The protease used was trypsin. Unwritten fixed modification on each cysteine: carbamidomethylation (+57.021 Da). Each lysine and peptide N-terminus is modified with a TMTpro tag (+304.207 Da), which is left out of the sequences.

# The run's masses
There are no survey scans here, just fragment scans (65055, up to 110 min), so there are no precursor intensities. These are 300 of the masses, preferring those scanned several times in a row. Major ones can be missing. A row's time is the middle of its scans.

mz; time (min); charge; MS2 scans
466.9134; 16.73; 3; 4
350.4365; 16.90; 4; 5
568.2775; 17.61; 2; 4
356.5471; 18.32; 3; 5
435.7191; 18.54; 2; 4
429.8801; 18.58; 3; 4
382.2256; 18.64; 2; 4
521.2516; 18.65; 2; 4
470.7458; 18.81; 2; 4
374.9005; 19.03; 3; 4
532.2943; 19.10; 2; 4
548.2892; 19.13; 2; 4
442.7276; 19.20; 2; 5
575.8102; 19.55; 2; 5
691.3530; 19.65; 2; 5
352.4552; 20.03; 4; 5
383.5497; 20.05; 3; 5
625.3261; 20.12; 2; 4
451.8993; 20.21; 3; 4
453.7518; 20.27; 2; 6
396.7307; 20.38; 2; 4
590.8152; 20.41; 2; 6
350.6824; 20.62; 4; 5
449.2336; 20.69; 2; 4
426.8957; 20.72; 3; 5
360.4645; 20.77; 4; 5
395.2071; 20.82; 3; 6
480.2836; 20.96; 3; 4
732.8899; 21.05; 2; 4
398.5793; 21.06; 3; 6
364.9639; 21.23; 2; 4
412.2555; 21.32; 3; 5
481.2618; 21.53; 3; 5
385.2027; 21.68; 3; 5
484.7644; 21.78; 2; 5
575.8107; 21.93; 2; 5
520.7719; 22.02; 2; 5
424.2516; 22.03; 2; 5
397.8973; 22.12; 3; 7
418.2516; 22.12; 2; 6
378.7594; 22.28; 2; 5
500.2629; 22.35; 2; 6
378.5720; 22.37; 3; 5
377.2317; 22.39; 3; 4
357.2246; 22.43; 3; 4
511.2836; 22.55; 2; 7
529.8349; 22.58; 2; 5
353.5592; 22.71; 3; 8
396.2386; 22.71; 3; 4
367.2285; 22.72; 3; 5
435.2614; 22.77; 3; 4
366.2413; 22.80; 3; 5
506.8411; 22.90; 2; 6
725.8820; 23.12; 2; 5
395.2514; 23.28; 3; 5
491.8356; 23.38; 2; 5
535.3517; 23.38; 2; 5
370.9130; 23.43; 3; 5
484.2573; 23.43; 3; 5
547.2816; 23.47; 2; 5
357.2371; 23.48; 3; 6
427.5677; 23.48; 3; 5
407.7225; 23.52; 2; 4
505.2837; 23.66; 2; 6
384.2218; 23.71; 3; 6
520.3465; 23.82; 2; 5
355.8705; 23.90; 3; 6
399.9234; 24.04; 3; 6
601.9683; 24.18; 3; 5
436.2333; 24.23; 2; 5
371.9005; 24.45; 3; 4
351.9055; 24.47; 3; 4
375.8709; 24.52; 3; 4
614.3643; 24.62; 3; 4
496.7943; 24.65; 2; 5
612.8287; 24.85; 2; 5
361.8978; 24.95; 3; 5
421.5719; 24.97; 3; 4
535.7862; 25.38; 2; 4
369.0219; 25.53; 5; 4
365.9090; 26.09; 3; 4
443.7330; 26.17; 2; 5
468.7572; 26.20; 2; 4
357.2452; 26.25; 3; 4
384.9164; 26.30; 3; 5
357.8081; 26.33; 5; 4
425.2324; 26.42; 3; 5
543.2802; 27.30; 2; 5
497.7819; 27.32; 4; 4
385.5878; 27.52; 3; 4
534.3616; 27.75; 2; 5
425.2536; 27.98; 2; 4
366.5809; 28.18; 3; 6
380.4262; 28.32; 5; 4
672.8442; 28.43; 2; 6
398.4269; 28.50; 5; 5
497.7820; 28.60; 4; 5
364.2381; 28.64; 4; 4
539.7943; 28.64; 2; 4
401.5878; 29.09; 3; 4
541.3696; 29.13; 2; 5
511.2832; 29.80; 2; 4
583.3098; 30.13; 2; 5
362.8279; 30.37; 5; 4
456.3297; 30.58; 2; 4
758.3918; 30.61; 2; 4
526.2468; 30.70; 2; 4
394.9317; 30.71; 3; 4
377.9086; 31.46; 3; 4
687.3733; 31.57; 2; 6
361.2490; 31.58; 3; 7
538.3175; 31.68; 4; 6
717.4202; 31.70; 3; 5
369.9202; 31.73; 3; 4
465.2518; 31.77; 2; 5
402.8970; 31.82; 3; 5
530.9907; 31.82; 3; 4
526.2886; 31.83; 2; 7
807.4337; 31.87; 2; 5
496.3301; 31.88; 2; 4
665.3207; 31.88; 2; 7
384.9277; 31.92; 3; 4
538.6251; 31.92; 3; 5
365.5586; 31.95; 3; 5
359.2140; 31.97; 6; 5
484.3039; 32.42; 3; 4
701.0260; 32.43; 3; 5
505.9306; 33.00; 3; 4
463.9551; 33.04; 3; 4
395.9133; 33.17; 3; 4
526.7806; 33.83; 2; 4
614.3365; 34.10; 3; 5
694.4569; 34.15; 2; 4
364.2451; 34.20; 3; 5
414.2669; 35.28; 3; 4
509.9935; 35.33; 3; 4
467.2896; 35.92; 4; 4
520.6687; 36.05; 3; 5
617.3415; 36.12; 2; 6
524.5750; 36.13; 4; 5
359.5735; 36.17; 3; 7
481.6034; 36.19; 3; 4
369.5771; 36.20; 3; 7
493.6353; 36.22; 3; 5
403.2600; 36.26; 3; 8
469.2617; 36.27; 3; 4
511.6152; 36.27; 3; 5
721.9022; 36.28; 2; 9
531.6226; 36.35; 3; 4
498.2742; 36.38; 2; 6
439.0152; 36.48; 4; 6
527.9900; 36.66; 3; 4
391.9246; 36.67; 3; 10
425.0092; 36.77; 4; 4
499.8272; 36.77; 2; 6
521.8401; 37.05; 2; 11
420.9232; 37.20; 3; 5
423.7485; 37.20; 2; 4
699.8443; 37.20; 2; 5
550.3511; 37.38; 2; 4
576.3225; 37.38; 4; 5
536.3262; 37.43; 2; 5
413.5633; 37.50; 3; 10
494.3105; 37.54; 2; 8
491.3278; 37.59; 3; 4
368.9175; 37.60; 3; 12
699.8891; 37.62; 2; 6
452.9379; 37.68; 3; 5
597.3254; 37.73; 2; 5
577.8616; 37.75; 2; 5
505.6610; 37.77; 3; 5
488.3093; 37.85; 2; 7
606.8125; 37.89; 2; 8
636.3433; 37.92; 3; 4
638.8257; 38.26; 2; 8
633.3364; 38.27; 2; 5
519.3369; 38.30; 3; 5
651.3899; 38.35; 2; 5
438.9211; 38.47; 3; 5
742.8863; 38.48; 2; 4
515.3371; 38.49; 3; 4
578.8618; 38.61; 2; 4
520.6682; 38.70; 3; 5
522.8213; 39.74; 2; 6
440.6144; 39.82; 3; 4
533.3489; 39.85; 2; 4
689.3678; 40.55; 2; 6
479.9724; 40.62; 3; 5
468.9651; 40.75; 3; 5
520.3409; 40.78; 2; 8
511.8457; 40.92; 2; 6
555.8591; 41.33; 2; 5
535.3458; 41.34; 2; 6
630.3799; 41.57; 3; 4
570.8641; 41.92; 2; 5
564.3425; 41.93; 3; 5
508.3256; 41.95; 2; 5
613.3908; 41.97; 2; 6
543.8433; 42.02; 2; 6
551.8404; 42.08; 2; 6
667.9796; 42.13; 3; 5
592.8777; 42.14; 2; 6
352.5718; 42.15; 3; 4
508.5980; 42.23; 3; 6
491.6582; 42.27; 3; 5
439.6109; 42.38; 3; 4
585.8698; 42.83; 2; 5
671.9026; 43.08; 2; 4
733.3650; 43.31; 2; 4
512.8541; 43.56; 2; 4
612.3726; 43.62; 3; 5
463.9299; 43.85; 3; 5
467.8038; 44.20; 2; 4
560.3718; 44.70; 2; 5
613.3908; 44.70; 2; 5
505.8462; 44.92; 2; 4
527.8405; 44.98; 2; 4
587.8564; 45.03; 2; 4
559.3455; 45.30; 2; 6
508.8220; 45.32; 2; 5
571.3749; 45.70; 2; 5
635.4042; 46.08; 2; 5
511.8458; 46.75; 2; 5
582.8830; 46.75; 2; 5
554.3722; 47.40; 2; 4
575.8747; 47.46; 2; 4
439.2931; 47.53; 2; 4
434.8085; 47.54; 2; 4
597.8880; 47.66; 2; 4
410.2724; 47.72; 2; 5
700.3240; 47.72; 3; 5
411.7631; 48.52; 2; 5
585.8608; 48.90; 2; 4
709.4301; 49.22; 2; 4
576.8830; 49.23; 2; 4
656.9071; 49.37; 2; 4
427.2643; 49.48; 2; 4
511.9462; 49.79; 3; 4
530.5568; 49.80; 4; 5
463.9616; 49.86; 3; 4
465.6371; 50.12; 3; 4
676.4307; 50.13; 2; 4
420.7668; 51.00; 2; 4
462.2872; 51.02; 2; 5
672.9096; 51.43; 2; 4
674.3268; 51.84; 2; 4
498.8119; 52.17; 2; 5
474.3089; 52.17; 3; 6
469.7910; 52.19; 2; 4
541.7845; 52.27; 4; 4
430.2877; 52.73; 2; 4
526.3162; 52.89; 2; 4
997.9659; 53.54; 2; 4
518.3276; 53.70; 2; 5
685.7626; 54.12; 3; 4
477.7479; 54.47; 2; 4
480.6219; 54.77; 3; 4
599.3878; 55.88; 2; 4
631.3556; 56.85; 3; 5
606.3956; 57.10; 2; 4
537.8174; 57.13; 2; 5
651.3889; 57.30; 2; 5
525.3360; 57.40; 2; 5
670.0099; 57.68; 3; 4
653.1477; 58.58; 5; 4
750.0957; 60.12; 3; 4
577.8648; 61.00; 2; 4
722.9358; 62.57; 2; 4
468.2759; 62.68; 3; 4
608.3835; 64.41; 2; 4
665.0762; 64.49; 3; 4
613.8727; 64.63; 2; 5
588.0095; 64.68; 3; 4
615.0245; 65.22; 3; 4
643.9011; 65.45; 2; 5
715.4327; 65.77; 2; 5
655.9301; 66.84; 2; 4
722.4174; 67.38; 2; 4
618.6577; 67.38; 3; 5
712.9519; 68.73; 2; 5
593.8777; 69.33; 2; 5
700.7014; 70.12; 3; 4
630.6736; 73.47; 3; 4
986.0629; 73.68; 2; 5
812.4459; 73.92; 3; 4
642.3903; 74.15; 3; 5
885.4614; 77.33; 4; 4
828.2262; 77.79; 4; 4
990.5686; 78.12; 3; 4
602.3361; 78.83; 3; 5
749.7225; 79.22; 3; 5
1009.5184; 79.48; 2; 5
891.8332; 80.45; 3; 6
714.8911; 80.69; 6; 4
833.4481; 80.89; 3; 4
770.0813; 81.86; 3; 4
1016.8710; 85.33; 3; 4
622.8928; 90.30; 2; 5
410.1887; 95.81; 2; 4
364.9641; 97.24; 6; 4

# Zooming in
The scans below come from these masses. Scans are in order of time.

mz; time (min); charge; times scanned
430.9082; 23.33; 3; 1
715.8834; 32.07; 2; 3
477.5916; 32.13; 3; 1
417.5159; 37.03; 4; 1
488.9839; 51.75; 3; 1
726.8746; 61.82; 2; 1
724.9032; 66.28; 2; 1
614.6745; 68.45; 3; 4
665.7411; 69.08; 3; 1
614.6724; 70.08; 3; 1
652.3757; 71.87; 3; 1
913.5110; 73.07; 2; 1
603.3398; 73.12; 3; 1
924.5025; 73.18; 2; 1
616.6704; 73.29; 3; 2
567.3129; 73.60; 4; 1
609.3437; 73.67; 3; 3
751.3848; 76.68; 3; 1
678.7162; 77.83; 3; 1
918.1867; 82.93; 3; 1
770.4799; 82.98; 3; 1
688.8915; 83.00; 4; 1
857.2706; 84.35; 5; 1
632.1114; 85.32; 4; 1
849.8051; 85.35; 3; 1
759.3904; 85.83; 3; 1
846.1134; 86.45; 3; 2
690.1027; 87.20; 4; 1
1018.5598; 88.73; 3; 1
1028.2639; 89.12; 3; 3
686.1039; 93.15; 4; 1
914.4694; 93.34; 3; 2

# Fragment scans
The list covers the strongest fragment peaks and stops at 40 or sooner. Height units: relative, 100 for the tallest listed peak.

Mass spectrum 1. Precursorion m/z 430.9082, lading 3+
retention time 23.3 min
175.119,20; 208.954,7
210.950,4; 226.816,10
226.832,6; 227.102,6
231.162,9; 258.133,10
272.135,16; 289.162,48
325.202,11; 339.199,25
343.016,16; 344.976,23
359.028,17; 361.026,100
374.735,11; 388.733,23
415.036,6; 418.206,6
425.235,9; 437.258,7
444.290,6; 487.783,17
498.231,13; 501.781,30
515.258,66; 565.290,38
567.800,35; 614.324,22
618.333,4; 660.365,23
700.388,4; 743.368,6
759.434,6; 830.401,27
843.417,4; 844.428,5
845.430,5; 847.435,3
Call: RSEVPENR
Match confidence: confident
Peak labels: 175.119 y1 | 227.102 int(PE) | 231.162 b1²⁺ | 258.133 y4²⁺ | 272.135 y2-NH3 | 289.162 y2 | 339.199 b3²⁺ | 388.733 b4²⁺ | 418.206 y3 | 425.235 prec-NH3³⁺ | 437.258 b5²⁺ | 498.231 y4-NH3 | 501.781 b6²⁺ | 515.258 y4 | 614.324 y5 | 660.365 b3-NH3 | 743.368 y6 | 759.434 b4-NH3 | 830.401 y7

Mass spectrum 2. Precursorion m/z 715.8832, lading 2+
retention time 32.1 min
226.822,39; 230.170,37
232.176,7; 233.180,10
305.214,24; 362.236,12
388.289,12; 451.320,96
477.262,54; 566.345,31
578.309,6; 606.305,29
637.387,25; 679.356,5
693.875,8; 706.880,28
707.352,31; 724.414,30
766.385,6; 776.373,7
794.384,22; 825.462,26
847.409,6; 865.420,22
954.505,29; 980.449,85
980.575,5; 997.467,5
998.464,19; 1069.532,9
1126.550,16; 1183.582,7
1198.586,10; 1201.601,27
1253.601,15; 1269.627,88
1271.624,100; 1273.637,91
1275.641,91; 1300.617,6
Call: GDETSADK
Match confidence: confident
Peak labels: 305.214 whole tag | 362.236 b1 | 451.320 y1 | 477.262 b2 | 566.345 y2 | 578.309 a3 | 606.305 b3 | 637.387 y3 | 679.356 a4 | 706.880 prec-H2O²⁺ | 707.352 b4 | 724.414 y4 | 766.385 a5 | 776.373 b5-H2O | 794.384 b5 | 825.462 y5 | 847.409 b6-H2O | 865.420 b6 | 954.505 y6 | 980.449 b7 | 1069.532 y7

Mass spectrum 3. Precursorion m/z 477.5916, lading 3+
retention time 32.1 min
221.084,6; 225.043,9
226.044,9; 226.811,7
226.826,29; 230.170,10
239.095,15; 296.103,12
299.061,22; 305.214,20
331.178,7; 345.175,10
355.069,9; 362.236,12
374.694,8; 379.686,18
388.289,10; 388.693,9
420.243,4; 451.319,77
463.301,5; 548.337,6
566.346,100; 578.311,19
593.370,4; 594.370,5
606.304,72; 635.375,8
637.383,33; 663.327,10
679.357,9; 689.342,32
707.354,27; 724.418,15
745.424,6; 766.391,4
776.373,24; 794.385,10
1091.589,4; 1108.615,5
Same neutral mass as scan 2, in a different charge state and at about the same time. Recurring here: that scan's b1, b3, b4, b5, y1, y2, y3 and y4.
Call: GDETSADK
Match confidence: confident
Peak labels: 305.214 whole tag | 362.236 b1 | 451.319 y1 | 548.337 y2-H2O | 566.346 y2 | 578.311 a3 | 606.304 b3 | 637.383 y3 | 679.357 a4 | 689.342 b4-H2O | 707.354 b4 | 724.418 y4 | 766.391 a5 | 776.373 b5-H2O | 794.385 b5

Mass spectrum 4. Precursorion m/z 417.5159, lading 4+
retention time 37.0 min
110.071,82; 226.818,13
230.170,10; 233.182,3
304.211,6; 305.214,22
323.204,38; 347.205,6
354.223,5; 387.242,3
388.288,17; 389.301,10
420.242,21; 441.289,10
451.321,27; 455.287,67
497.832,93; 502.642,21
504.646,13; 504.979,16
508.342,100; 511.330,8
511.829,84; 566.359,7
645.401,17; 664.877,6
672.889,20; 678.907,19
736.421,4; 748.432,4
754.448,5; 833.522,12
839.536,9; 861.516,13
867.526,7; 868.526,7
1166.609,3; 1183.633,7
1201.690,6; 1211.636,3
Call: DKGLHGK
Match confidence: confident
Peak labels: 110.071 imm(H) | 305.214 whole tag | 323.204 y3²⁺ | 387.242 b5³⁺ | 420.242 b1 | 451.321 y1 | 455.287 b3²⁺ | 508.342 y2 | 511.829 b4²⁺ | 645.401 y3

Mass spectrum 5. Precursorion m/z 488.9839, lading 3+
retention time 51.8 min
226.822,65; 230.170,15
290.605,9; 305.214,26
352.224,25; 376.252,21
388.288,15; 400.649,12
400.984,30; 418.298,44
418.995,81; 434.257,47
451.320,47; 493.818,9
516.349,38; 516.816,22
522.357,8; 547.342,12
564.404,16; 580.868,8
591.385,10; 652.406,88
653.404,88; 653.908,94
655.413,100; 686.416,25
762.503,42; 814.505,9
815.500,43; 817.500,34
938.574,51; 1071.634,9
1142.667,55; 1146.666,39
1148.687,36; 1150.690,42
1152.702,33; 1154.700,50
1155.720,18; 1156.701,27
Call: ELRPTLK
Match confidence: confident
Peak labels: 305.214 whole tag | 352.224 b3²⁺ | 434.257 b1 | 451.320 y1 | 516.349 y6²⁺ | 547.342 b2 | 564.404 y2 | 686.416 b3-NH3 | 762.503 y4

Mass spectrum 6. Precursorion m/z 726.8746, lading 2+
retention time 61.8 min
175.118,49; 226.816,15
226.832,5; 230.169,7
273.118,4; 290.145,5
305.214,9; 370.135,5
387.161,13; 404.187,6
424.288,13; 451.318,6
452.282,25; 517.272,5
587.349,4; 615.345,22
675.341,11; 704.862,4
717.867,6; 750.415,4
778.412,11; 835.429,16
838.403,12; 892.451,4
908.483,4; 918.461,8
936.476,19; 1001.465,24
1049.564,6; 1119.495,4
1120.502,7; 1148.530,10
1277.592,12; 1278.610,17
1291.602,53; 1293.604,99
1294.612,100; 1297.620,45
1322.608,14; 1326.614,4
Call: FYYGTINDR
Match confidence: confident
Peak labels: 175.118 y1 | 273.118 y2-NH3 | 290.145 y2 | 305.214 whole tag | 387.161 y3-NH3 | 404.187 y3 | 424.288 a1 | 452.282 b1 | 517.272 y4 | 587.349 a2 | 615.345 b2 | 675.341 y6 | 717.867 prec-H2O²⁺ | 750.415 a3 | 778.412 b3 | 835.429 b4 | 838.403 y7 | 908.483 a5 | 918.461 b5-H2O | 936.476 b5 | 1001.465 y8 | 1049.564 b6

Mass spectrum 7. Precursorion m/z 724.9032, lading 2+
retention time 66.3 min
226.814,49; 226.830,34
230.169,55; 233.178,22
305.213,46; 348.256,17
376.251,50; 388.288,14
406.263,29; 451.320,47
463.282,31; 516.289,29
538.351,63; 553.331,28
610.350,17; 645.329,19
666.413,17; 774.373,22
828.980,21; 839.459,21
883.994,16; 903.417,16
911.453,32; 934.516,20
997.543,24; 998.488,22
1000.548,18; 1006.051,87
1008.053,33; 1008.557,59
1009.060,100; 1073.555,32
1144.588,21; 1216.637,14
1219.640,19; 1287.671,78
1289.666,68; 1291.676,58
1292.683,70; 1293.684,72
Call: ASFDWSK
Match confidence: confident
Peak labels: 305.213 whole tag | 348.256 a1 | 376.251 b1 | 451.320 y1 | 463.282 b2 | 538.351 y2 | 610.350 b3 | 839.459 y4 | 911.453 b5 | 998.488 b6 | 1073.555 y6
Apparently also in the isolation window: TFIGIKEEEINNR (3+, m/z 724.42): 516.289 y4 | 553.331 b2 | 645.329 y5 | 666.413 b3 | 774.373 y6 | 903.417 y7

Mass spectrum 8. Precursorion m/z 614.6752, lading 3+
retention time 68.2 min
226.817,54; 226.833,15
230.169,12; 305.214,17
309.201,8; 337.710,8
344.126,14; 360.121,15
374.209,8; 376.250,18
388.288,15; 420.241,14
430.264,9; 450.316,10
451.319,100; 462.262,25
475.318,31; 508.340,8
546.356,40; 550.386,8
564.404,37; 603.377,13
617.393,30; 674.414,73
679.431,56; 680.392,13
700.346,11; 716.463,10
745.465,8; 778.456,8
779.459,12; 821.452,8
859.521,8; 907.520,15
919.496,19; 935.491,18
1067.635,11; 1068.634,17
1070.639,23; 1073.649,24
Call: AVAAGM[Oxidation]NPMDLK
Match confidence: fairly confident
Peak labels: 305.214 whole tag | 344.126 int(PMD) | 376.250 b1 | 451.319 y1 | 475.318 b2 | 546.356 b3 | 564.404 y2 | 617.393 b4 | 674.414 b5 | 679.431 y3 | 821.452 b6 | 907.520 y5 | 935.491 b7

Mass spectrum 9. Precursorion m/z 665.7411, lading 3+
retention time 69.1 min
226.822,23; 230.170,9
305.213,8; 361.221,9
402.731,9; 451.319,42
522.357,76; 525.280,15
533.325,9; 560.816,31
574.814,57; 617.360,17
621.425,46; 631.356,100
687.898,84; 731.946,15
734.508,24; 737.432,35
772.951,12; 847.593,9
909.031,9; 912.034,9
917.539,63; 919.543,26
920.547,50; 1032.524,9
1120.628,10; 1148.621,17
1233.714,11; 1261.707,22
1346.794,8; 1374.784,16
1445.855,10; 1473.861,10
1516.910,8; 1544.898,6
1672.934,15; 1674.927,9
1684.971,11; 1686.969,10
Call: LDRDTSGVLLVAK
Match confidence: confident
Peak labels: 305.213 whole tag | 402.731 b4²⁺ | 451.319 y1 | 522.357 y2 | 525.280 b7²⁺ | 533.325 b2 | 574.814 b8²⁺ | 621.425 y3 | 631.356 b9²⁺ | 687.898 b10²⁺ | 731.946 y11²⁺ | 734.508 y4 | 737.432 b11²⁺ | 772.951 b12²⁺ | 847.593 y5 | 1032.524 b7-NH3 | 1120.628 a8 | 1148.621 b8 | 1233.714 a9 | 1261.707 b9 | 1346.794 a10 | 1374.784 b10 | 1445.855 y11-NH3 | 1473.861 b11 | 1544.898 b12

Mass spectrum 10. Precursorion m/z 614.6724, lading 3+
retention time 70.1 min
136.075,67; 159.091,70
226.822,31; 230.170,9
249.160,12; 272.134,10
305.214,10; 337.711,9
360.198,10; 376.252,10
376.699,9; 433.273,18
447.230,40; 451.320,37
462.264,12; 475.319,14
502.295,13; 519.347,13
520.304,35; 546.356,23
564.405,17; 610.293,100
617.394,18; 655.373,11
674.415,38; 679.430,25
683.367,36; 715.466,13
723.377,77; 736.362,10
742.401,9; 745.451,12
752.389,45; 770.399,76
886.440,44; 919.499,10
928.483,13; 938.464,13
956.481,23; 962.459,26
Same precursor as scan 8, but 2 min later. A modification may sit on another residue here, which would move the fragments between the two sites. Recurring here: that scan's b1, b2, b3, b4, b5, y1, y2 and y3.
Call: AVAAGMNPM[Oxidation]DLK
Match confidence: confident
Peak labels: 305.214 whole tag | 376.252 b1 | 451.320 y1 | 462.264 y5²⁺ | 475.319 b2 | 546.356 b3 | 564.405 y2 | 617.394 b4 | 674.415 b5 | 679.430 y3 | 919.499 b7
Apparently also in the isolation window: GASYSWYLYSANR (3+, m/z 614.64): 360.198 y3 | 433.273 b2 | 447.230 y4 | 520.304 b3 | 610.293 y5 | 683.367 b4 | 723.377 y6 | 770.399 b5 | 886.440 y7 | 956.481 b6

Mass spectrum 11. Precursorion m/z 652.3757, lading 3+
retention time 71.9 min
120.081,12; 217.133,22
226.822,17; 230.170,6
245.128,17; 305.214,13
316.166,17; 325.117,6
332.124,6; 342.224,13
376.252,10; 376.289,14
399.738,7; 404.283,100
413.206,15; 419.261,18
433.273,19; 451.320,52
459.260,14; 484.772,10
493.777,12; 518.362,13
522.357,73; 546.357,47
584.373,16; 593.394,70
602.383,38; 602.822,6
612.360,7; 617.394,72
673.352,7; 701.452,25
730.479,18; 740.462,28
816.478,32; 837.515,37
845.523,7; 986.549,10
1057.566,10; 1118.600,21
Call: VPTVDTSNPFAAK
Match confidence: confident
Peak labels: 120.081 imm(F) | 217.133 int(PF-CO) | 245.128 int(PF) | 305.214 whole tag | 316.166 int(PFA) | 376.289 a1 | 404.283 b1 | 413.206 int(PTVD) | 419.261 y5²⁺ | 451.320 y1 | 522.357 y2 | 584.373 b3-H2O | 593.394 y3 | 602.383 b3 | 701.452 b4 | 740.462 y4 | 816.478 b5 | 837.515 y5 | 986.549 b7-H2O | 1118.600 b8

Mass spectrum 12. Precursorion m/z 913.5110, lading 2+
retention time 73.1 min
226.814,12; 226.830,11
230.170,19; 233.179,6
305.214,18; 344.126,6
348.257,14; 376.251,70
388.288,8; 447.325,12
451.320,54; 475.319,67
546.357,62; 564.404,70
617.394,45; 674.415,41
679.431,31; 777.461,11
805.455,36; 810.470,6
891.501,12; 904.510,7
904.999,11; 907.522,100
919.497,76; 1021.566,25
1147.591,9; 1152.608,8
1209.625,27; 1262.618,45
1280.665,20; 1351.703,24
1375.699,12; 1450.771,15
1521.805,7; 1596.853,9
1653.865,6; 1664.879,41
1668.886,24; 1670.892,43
Against scan 10, the neutral mass is about 15.99 Da lighter. Recurring here: scan 10's b2, b3, b4, b5, b7, y1, y2 and y3.
Call: AVAAGMNPMDLK
Match confidence: confident
Peak labels: 305.214 whole tag | 344.126 int(PMD) | 348.257 a1 | 376.251 b1 | 447.325 a2 | 451.320 y1 | 475.319 b2 | 546.357 b3 | 564.404 y2 | 617.394 b4 | 674.415 b5 | 679.431 y3 | 777.461 a6 | 805.455 b6 | 810.470 y4 | 891.501 a7 | 904.510 prec-H2O²⁺ | 904.999 prec-NH3²⁺ | 907.522 y5 | 919.497 b7 | 1021.566 y6 | 1147.591 b9 | 1152.608 y7 | 1209.625 y8 | 1262.618 b10 | 1280.665 y9 | 1351.703 y10 | 1375.699 b11 | 1450.771 y11

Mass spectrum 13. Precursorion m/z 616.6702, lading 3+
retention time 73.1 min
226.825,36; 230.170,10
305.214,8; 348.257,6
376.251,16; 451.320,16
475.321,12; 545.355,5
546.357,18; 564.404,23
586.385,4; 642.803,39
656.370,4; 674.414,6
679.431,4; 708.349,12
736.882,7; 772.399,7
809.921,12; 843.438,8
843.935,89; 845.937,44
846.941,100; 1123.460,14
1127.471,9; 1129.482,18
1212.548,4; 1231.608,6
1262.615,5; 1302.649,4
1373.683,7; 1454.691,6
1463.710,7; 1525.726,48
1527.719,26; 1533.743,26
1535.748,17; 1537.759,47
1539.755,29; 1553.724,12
Relative to scan 12, this peptide measures about 21.98 Da heavier. Recurring here: that scan's b1, b2, b3, b5, y1 and y2. Moved by the same mass: that scan's y8 to 1231.608, y9 to 1302.649, y10 to 1373.683.
Call: AVAAGMNPMDLK with a sodium ion in place of a proton (+21.982 Da) (unlocalised)
Match confidence: fairly confident
Peak labels: 305.214 whole tag | 348.257 a1 | 376.251 b1 | 451.320 y1 | 475.321 b2 | 546.357 b3 | 564.404 y2 | 674.414 b5 | 736.882 y11²⁺ | 1231.608 y8 | 1302.649 y9 | 1373.683 y10

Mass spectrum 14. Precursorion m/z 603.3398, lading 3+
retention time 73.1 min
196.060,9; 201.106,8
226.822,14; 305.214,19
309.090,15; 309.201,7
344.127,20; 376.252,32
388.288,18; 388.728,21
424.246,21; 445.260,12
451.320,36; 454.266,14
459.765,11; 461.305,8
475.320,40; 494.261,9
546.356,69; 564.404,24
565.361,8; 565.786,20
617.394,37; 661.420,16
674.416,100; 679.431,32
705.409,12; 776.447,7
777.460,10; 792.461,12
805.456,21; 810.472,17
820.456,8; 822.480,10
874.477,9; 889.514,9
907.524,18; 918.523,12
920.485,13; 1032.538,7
Call: no reliable match

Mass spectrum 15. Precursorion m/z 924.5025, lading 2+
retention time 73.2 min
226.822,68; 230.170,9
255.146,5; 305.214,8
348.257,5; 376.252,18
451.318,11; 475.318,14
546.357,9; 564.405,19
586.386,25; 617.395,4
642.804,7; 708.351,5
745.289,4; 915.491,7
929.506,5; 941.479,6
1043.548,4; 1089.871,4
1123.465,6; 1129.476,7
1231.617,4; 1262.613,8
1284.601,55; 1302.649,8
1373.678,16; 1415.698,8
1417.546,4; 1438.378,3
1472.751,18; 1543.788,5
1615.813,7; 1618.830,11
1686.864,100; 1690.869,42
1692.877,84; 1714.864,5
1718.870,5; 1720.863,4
Same neutral mass as scan 13, at another charge and at about the same time. Shared peaks include that scan's b1, b2, b3, y1, y2, y8, y9 and y10.
Call: AVAAGMNPMDLK, carrying a sodium ion in place of a proton (+21.982 Da) at an undetermined site
Match confidence: fairly confident
Peak labels: 305.214 whole tag | 348.257 a1 | 376.252 b1 | 451.318 y1 | 475.318 b2 | 546.357 b3 | 564.405 y2 | 617.395 b4 | 915.491 prec-H2O²⁺ | 929.506 y5 | 1043.548 y6 | 1231.617 y8 | 1284.601 b10 | 1302.649 y9 | 1373.678 y10 | 1472.751 y11

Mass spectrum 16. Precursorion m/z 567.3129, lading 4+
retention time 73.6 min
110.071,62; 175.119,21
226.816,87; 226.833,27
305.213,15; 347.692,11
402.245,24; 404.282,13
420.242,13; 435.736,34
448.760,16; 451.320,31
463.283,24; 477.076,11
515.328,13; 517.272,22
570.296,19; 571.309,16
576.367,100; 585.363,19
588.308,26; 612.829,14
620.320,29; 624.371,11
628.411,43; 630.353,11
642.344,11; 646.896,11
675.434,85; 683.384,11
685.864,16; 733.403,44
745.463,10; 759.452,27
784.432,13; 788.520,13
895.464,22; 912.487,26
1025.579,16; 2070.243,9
Call: DEALHLTGTQHMLNLLR
Match confidence: confident
Peak labels: 110.071 imm(H) | 175.119 y1 | 305.213 whole tag | 420.242 b1 | 435.736 b5²⁺ | 448.760 y7²⁺ | 515.328 y4 | 571.309 b8²⁺ | 612.829 b9-H2O²⁺ | 620.320 b3 | 628.411 y5 | 642.344 y11²⁺ | 685.864 b10²⁺ | 733.403 b4 | 759.452 y6

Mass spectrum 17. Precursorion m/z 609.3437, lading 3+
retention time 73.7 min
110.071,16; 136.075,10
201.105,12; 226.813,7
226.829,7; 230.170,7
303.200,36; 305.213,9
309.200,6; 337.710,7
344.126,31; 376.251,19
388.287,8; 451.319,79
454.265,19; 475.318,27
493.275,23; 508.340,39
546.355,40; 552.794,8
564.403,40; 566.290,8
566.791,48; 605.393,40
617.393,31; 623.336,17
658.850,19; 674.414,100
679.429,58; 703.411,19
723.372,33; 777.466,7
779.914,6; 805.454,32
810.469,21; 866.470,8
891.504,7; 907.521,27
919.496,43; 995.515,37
Same neutral mass as scan 12, in a different charge state. Shared peaks include that scan's b5, b6, b7, y1, y2, y3, y4 and y5.
Call: AVAAGMNPMDLK
Match confidence: confident
Peak labels: 305.213 whole tag | 344.126 int(PMD) | 376.251 b1 | 451.319 y1 | 454.265 y5²⁺ | 475.318 b2 | 546.355 b3 | 564.403 y2 | 617.393 b4 | 674.414 b5 | 679.429 y3 | 805.454 b6 | 810.469 y4 | 891.504 a7 | 907.521 y5 | 919.496 b7
Apparently also in the isolation window: GMPLYEHIAELNGTPGK (4+, m/z 609.59): 493.275 b2 | 508.340 y2 | 605.393 y3 | 703.411 b4 | 866.470 b5 | 995.515 b6

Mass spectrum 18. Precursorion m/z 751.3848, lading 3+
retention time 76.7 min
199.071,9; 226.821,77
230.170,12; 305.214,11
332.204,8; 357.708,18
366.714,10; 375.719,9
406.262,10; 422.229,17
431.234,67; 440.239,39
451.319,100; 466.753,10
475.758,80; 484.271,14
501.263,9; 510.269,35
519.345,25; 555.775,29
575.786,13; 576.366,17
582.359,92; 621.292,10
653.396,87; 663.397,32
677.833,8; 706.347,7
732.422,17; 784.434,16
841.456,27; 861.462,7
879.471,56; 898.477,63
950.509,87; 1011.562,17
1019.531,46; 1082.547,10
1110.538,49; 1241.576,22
Call: TIGSSEACMLGGMAMK
Match confidence: confident
Peak labels: 305.214 whole tag | 406.262 b1 | 451.319 y1 | 519.345 b2 | 576.366 b3 | 582.359 y2 | 653.396 y3 | 663.397 b4 | 732.422 b5-H2O | 784.434 y4 | 841.456 y5 | 861.462 b6-H2O | 879.471 b6 | 898.477 y6 | 950.509 b7 | 1011.562 y7 | 1082.547 a8 | 1110.538 b8 | 1241.576 b9

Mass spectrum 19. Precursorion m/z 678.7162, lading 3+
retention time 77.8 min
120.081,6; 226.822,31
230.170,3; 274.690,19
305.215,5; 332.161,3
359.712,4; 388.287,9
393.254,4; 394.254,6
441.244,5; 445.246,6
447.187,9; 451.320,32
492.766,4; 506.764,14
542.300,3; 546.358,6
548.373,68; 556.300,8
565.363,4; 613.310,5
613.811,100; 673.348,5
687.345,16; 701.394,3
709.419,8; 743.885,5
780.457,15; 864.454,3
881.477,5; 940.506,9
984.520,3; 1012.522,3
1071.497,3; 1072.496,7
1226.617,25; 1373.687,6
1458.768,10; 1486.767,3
Call: RGAEYMVDFLPK
Match confidence: confident
Peak labels: 120.081 imm(F) | 274.690 y2²⁺ | 305.215 whole tag | 359.712 b4²⁺ | 441.244 b5²⁺ | 451.320 y1 | 506.764 b6²⁺ | 548.373 y2 | 556.300 b7²⁺ | 613.811 b8²⁺ | 687.345 b9²⁺ | 701.394 b4-NH3 | 743.885 b10²⁺ | 864.454 b5-NH3 | 881.477 b5 | 984.520 a6 | 1012.522 b6 | 1226.617 b8 | 1373.687 b9 | 1458.768 a10 | 1486.767 b10

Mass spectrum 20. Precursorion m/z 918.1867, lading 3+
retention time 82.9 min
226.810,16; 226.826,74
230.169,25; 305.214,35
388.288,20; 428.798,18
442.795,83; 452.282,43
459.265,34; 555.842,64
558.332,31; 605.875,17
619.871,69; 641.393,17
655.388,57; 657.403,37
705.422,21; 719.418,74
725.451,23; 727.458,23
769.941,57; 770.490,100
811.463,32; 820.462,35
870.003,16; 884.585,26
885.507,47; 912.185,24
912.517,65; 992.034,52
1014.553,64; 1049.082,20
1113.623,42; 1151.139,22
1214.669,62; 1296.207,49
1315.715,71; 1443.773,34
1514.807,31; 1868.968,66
Call: FKPEQAQTTVEDIVVQVGR
Match confidence: confident
Peak labels: 305.214 whole tag | 442.795 b2²⁺ | 452.282 b1 | 459.265 y4 | 555.842 b4²⁺ | 558.332 y5 | 619.871 b5²⁺ | 655.388 b6²⁺ | 657.403 y6 | 719.418 b7²⁺ | 769.941 b8²⁺ | 770.490 y7 | 811.463 b9-H2O²⁺ | 820.462 b9²⁺ | 870.003 b10²⁺ | 884.585 b2 | 885.507 y8 | 912.185 prec-H2O³⁺ | 912.517 prec-NH3³⁺ | 992.034 b12²⁺ | 1014.553 y9 | 1113.623 y10 | 1151.139 y18²⁺ | 1214.669 y11 | 1315.715 y12 | 1443.773 y13 | 1514.807 y14 | 1868.968 y17

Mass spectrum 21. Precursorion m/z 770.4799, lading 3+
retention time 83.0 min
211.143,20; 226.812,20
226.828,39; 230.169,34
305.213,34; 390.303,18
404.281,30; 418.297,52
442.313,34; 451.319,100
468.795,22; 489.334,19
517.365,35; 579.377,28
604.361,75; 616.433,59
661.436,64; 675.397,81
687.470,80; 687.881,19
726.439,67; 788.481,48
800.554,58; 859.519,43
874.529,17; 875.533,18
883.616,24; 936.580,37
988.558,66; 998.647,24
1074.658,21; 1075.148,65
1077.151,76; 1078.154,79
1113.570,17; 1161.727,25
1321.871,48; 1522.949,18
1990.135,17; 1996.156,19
Call: LADAIAEPLLDKK
Match confidence: confident
Peak labels: 211.143 int(PL) | 305.213 whole tag | 390.303 a1 | 418.297 b1 | 442.313 y2²⁺ | 451.319 y1 | 489.334 b2 | 604.361 b3 | 661.436 y6²⁺ | 675.397 b4 | 788.481 b5 | 859.519 b6 | 883.616 y2 | 988.558 b7 | 998.647 y3 | 1321.871 y6

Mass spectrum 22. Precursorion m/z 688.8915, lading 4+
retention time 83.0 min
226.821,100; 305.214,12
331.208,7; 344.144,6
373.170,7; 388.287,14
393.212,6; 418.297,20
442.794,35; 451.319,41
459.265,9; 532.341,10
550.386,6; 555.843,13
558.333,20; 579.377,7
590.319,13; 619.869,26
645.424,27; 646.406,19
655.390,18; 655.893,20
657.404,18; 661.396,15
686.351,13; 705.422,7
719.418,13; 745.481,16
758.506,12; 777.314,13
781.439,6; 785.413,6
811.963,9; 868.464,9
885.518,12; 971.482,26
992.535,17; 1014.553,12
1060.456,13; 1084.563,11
The same neutral mass as scan 20, in a different charge state and at about the same time. The peaks in common include that scan's b5²⁺, b6²⁺, b7²⁺, y4, y5, y6, y8 and y9.
Call: FKPEQAQTTVEDIVVQVGR
Match confidence: confident
Peak labels: 305.214 whole tag | 331.208 y3 | 344.144 int(VED) | 442.794 b2²⁺ | 459.265 y4 | 555.843 b4²⁺ | 558.333 y5 | 619.869 b5²⁺ | 655.390 b6²⁺ | 655.893 b6²⁺+i | 657.404 y6 | 719.418 b7²⁺ | 885.518 y8 | 1014.553 y9

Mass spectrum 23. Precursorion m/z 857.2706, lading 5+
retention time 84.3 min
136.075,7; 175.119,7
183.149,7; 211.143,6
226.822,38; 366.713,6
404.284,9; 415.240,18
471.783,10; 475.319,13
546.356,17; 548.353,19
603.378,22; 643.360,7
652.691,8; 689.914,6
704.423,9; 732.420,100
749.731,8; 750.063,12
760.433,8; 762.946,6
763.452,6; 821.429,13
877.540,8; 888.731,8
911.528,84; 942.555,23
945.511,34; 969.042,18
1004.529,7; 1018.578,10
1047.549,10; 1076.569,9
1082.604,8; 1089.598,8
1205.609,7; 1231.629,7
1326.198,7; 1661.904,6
Call: VAAGEPLLAQQHIEGHYQVDPSLFKPNADFLLR
Match confidence: confident
Peak labels: 136.075 imm(Y) | 175.119 y1 | 183.149 int(PL-CO) | 211.143 int(PL) | 404.284 b1 | 475.319 b2 | 546.356 b3 | 548.353 y4 | 603.378 b4 | 652.691 b16³⁺ | 704.423 a5 | 732.420 b5 | 749.731 b18³⁺ | 750.063 b18³⁺+i | 760.433 b12²⁺ | 762.946 y10²⁺ | 763.452 y10²⁺+i | 877.540 int(PSLFK) | 911.528 y13²⁺ | 942.555 b7 | 945.511 y8 | 969.042 y14²⁺ | 1018.578 y15²⁺ | 1076.569 y25³⁺ | 1082.604 y16²⁺

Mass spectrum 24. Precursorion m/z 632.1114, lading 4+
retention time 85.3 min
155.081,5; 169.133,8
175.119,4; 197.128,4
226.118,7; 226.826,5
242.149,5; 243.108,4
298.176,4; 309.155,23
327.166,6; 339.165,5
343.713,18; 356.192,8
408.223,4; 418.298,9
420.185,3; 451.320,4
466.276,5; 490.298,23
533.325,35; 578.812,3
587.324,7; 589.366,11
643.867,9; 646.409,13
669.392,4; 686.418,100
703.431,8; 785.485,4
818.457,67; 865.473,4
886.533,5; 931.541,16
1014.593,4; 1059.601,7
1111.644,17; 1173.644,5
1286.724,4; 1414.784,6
Call: IDIGDLQNLQPGATVPVTLTR
Match confidence: confident
Peak labels: 155.081 int(PG) | 169.133 int(VP-CO) | 175.119 y1 | 197.128 int(VP) | 226.118 int(QP) | 242.149 int(LQ) | 243.108 int(QN) | 298.176 int(TVP) | 327.166 int(PGAT) | 343.713 y6²⁺ | 356.192 int(LQN) | 418.298 b1 | 490.298 y4 | 533.325 b2 | 589.366 y5 | 646.409 b3 | 669.392 y6-NH3 | 686.418 y6 | 703.431 b4 | 785.485 y7 | 818.457 b5 | 886.533 y8 | 931.541 b6 | 1014.593 y10 | 1059.601 b7 | 1111.644 y11 | 1173.644 b8 | 1286.724 b9 | 1414.784 b10

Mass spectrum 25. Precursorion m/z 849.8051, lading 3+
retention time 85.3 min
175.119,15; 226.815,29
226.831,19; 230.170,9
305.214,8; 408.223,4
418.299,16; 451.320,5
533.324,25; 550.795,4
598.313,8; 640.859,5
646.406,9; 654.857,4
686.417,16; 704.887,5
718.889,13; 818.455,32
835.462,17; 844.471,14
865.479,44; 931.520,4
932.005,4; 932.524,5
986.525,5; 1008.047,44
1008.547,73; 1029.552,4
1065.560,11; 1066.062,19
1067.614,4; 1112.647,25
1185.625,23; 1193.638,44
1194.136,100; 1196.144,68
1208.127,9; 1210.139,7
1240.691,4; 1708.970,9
Call: no peptide assigned

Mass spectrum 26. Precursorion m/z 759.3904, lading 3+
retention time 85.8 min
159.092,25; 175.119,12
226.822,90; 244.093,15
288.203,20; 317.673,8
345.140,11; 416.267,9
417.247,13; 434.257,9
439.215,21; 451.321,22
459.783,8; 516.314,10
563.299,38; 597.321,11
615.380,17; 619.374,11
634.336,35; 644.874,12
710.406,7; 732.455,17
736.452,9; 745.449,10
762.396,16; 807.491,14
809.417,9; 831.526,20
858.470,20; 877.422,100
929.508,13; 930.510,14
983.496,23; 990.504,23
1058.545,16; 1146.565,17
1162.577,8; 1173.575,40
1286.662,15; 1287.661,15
Call: EEAQDILDEANEVVELR
Match confidence: confident
Peak labels: 175.119 y1 | 244.093 int(QD) | 288.203 y2 | 417.247 y3 | 434.257 b1 | 516.314 y4 | 563.299 b2 | 615.380 y5 | 634.336 b3 | 762.396 b4 | 858.470 y7 | 877.422 b5 | 929.508 y8 | 930.510 y8+i | 990.504 b6 | 1058.545 y9 | 1173.575 y10 | 1286.662 y11 | 1287.661 y11+i

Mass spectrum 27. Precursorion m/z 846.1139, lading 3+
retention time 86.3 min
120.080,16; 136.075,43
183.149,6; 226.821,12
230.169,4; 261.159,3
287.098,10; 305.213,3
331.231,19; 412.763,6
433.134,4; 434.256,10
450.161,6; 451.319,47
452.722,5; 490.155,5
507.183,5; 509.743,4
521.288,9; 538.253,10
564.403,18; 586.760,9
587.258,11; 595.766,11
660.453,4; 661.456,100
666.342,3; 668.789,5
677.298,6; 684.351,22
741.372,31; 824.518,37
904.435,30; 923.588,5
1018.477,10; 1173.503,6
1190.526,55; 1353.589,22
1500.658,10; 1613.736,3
Call: ESYGYNGDYFLVYPIK
Match confidence: confident
Peak labels: 120.080 imm(F) | 136.075 imm(Y) | 261.159 int(FL) | 287.098 int(NGD) | 305.213 whole tag | 331.231 y3²⁺ | 412.763 y4²⁺ | 434.256 b1 | 450.161 int(YNGD) | 451.319 y1 | 521.288 b2 | 564.403 y2 | 661.456 y3 | 666.342 b3-H2O | 684.351 b3 | 741.372 b4 | 824.518 y4 | 904.435 b5 | 923.588 y5 | 1018.477 b6 | 1173.503 b8-NH3 | 1190.526 b8 | 1353.589 b9 | 1500.658 b10 | 1613.736 b11

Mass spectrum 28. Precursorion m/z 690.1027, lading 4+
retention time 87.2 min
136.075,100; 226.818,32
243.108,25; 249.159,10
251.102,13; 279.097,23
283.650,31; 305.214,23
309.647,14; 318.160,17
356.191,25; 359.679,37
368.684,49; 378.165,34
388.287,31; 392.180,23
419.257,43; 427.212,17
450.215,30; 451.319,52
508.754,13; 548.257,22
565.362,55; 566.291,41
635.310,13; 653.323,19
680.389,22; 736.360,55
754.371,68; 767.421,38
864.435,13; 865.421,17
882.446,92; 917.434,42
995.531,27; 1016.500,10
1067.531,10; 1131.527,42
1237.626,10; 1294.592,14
Call: NM[Oxidation]STYVDYIINQIDSDNK
Match confidence: confident
Peak labels: 136.075 imm(Y) | 243.108 int(NQ) | 251.102 int(DY-CO) | 279.097 int(DY) | 305.214 whole tag | 356.191 int(INQ) | 378.165 int(YVD) | 392.180 int(DYI) | 419.257 b1 | 451.319 y1 | 565.362 y2 | 566.291 b2 | 635.310 b3-H2O | 653.323 b3 | 680.389 y3 | 736.360 b4-H2O | 754.371 b4 | 767.421 y4 | 864.435 y5-H2O | 865.421 y5-NH3 | 882.446 y5 | 917.434 b5 | 995.531 y6 | 1016.500 b6 | 1067.531 b7-CH4SO | 1131.527 b7 | 1237.626 y8 | 1294.592 b8

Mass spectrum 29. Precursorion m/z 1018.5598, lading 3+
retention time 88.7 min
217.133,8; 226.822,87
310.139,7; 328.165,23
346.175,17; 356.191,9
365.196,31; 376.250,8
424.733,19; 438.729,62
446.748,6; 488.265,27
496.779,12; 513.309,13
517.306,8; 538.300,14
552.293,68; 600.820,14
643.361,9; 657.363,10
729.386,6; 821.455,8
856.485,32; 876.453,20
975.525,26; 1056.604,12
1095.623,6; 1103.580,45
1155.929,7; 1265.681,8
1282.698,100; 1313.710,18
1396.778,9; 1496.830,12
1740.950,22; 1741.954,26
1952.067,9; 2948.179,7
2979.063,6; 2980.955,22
Call: AHSEFVQPLPFTLPETVPLETLQR
Match confidence: confident
Peak labels: 328.165 int(PFT-H2O) | 346.175 int(PFT) | 356.191 b4-H2O²⁺ | 365.196 b4²⁺ | 376.250 b1 | 438.729 b5²⁺ | 488.265 b6²⁺ | 513.309 b2 | 517.306 y4 | 552.293 b7²⁺ | 600.820 b8²⁺ | 657.363 b9²⁺ | 729.386 b4 | 856.485 y7 | 876.453 b5 | 975.525 b6 | 1056.604 y9 | 1103.580 b7 | 1265.681 y11-NH3 | 1282.698 y11 | 1313.710 b9 | 1496.830 y13 | 1740.950 y15 | 1741.954 y15+i

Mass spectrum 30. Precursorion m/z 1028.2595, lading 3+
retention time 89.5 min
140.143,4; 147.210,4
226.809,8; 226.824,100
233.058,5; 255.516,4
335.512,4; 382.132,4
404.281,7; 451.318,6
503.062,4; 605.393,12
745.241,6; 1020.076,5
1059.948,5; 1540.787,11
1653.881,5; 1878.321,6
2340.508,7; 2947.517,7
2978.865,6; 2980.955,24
Call: unidentified

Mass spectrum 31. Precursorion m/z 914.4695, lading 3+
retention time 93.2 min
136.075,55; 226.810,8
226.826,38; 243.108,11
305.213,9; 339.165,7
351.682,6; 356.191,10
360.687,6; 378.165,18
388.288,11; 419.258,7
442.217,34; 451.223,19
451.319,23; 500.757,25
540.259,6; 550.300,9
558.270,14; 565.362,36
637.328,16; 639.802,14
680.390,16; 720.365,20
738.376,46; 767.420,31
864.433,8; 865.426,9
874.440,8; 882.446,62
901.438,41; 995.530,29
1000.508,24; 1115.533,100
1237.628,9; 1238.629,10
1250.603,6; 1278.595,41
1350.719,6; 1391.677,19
Relative to scan 28, this peptide measures about 16.00 Da lighter. The peaks in common include scan 28's b1, y1, y2, y3, y4, y5, y6 and y8. Shifted by that mass: that scan's b2 to 550.300, b3 to 637.328, b4 to 738.376, b5 to 901.438, b6 to 1000.508.
Call: NMSTYVDYIINQIDSDNK
Match confidence: confident
Peak labels: 136.075 imm(Y) | 243.108 int(NQ) | 305.213 whole tag | 356.191 int(INQ) | 378.165 int(YVD) | 419.258 b1 | 451.319 y1 | 550.300 b2 | 565.362 y2 | 637.328 b3 | 680.390 y3 | 720.365 b4-H2O | 738.376 b4 | 767.420 y4 | 864.433 y5-H2O | 865.426 y5-NH3 | 882.446 y5 | 901.438 b5 | 995.530 y6 | 1000.508 b6 | 1115.533 b7 | 1237.628 y8 | 1238.629 y8+i | 1250.603 a8 | 1278.595 b8 | 1350.719 y9 | 1391.677 b9

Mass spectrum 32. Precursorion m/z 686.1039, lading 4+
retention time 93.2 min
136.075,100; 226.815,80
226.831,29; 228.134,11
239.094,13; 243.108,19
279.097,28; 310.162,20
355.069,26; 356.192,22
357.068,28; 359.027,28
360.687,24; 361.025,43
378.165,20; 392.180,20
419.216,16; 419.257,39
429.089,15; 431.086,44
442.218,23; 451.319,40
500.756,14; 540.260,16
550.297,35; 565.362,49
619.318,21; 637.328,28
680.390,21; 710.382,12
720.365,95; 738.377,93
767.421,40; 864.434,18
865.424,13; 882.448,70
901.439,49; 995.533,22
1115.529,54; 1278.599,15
The same neutral mass as scan 31, in a different charge state and at about the same time. The peaks in common include that scan's b7, b8, y1, y2, y3, y4, y5 and y6.
Call: NMSTYVDYIINQIDSDNK
Match confidence: confident
Peak labels: 136.075 imm(Y) | 228.134 int(IN) | 243.108 int(NQ) | 279.097 int(DY) | 356.192 int(INQ) | 378.165 int(YVD) | 392.180 int(DYI) | 419.257 b1 | 451.319 y1 | 550.297 b2 | 565.362 y2 | 619.318 y8²⁺ | 637.328 b3 | 680.390 y3 | 710.382 a4 | 720.365 b4-H2O | 738.377 b4 | 767.421 y4 | 864.434 y5-H2O | 865.424 y5-NH3 | 882.448 y5 | 901.439 b5 | 995.533 y6 | 1115.529 b7 | 1278.599 b8

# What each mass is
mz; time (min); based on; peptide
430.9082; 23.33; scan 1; RSEVPENR
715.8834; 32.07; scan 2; GDETSADK
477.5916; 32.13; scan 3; GDETSADK
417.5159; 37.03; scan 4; DKGLHGK
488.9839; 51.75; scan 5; ELRPTLK
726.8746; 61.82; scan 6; FYYGTINDR
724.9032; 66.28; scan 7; ASFDWSK
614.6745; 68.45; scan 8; AVAAGM[Oxidation]NPMDLK
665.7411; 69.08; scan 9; LDRDTSGVLLVAK
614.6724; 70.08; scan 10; AVAAGMNPM[Oxidation]DLK
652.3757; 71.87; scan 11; VPTVDTSNPFAAK
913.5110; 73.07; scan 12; AVAAGMNPMDLK
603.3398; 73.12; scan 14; unknown
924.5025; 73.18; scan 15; AVAAGMNPMDLK, carrying a sodium ion in place of a proton (+21.982 Da) at an undetermined site
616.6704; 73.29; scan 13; AVAAGMNPMDLK with a sodium ion in place of a proton (+21.982 Da) (unlocalised)
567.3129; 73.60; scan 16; DEALHLTGTQHMLNLLR
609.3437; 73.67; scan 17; AVAAGMNPMDLK
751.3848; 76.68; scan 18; TIGSSEACMLGGMAMK
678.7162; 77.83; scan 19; RGAEYMVDFLPK
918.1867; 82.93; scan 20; FKPEQAQTTVEDIVVQVGR
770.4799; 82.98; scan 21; LADAIAEPLLDKK
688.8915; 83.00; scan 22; FKPEQAQTTVEDIVVQVGR
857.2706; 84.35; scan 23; VAAGEPLLAQQHIEGHYQVDPSLFKPNADFLLR
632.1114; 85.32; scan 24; IDIGDLQNLQPGATVPVTLTR
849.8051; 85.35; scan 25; unknown
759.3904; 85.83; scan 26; EEAQDILDEANEVVELR
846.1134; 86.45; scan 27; ESYGYNGDYFLVYPIK
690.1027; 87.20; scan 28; NM[Oxidation]STYVDYIINQIDSDNK
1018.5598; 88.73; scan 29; AHSEFVQPLPFTLPETVPLETLQR
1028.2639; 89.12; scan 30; unknown
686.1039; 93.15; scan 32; NMSTYVDYIINQIDSDNK
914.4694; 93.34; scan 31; NMSTYVDYIINQIDSDNK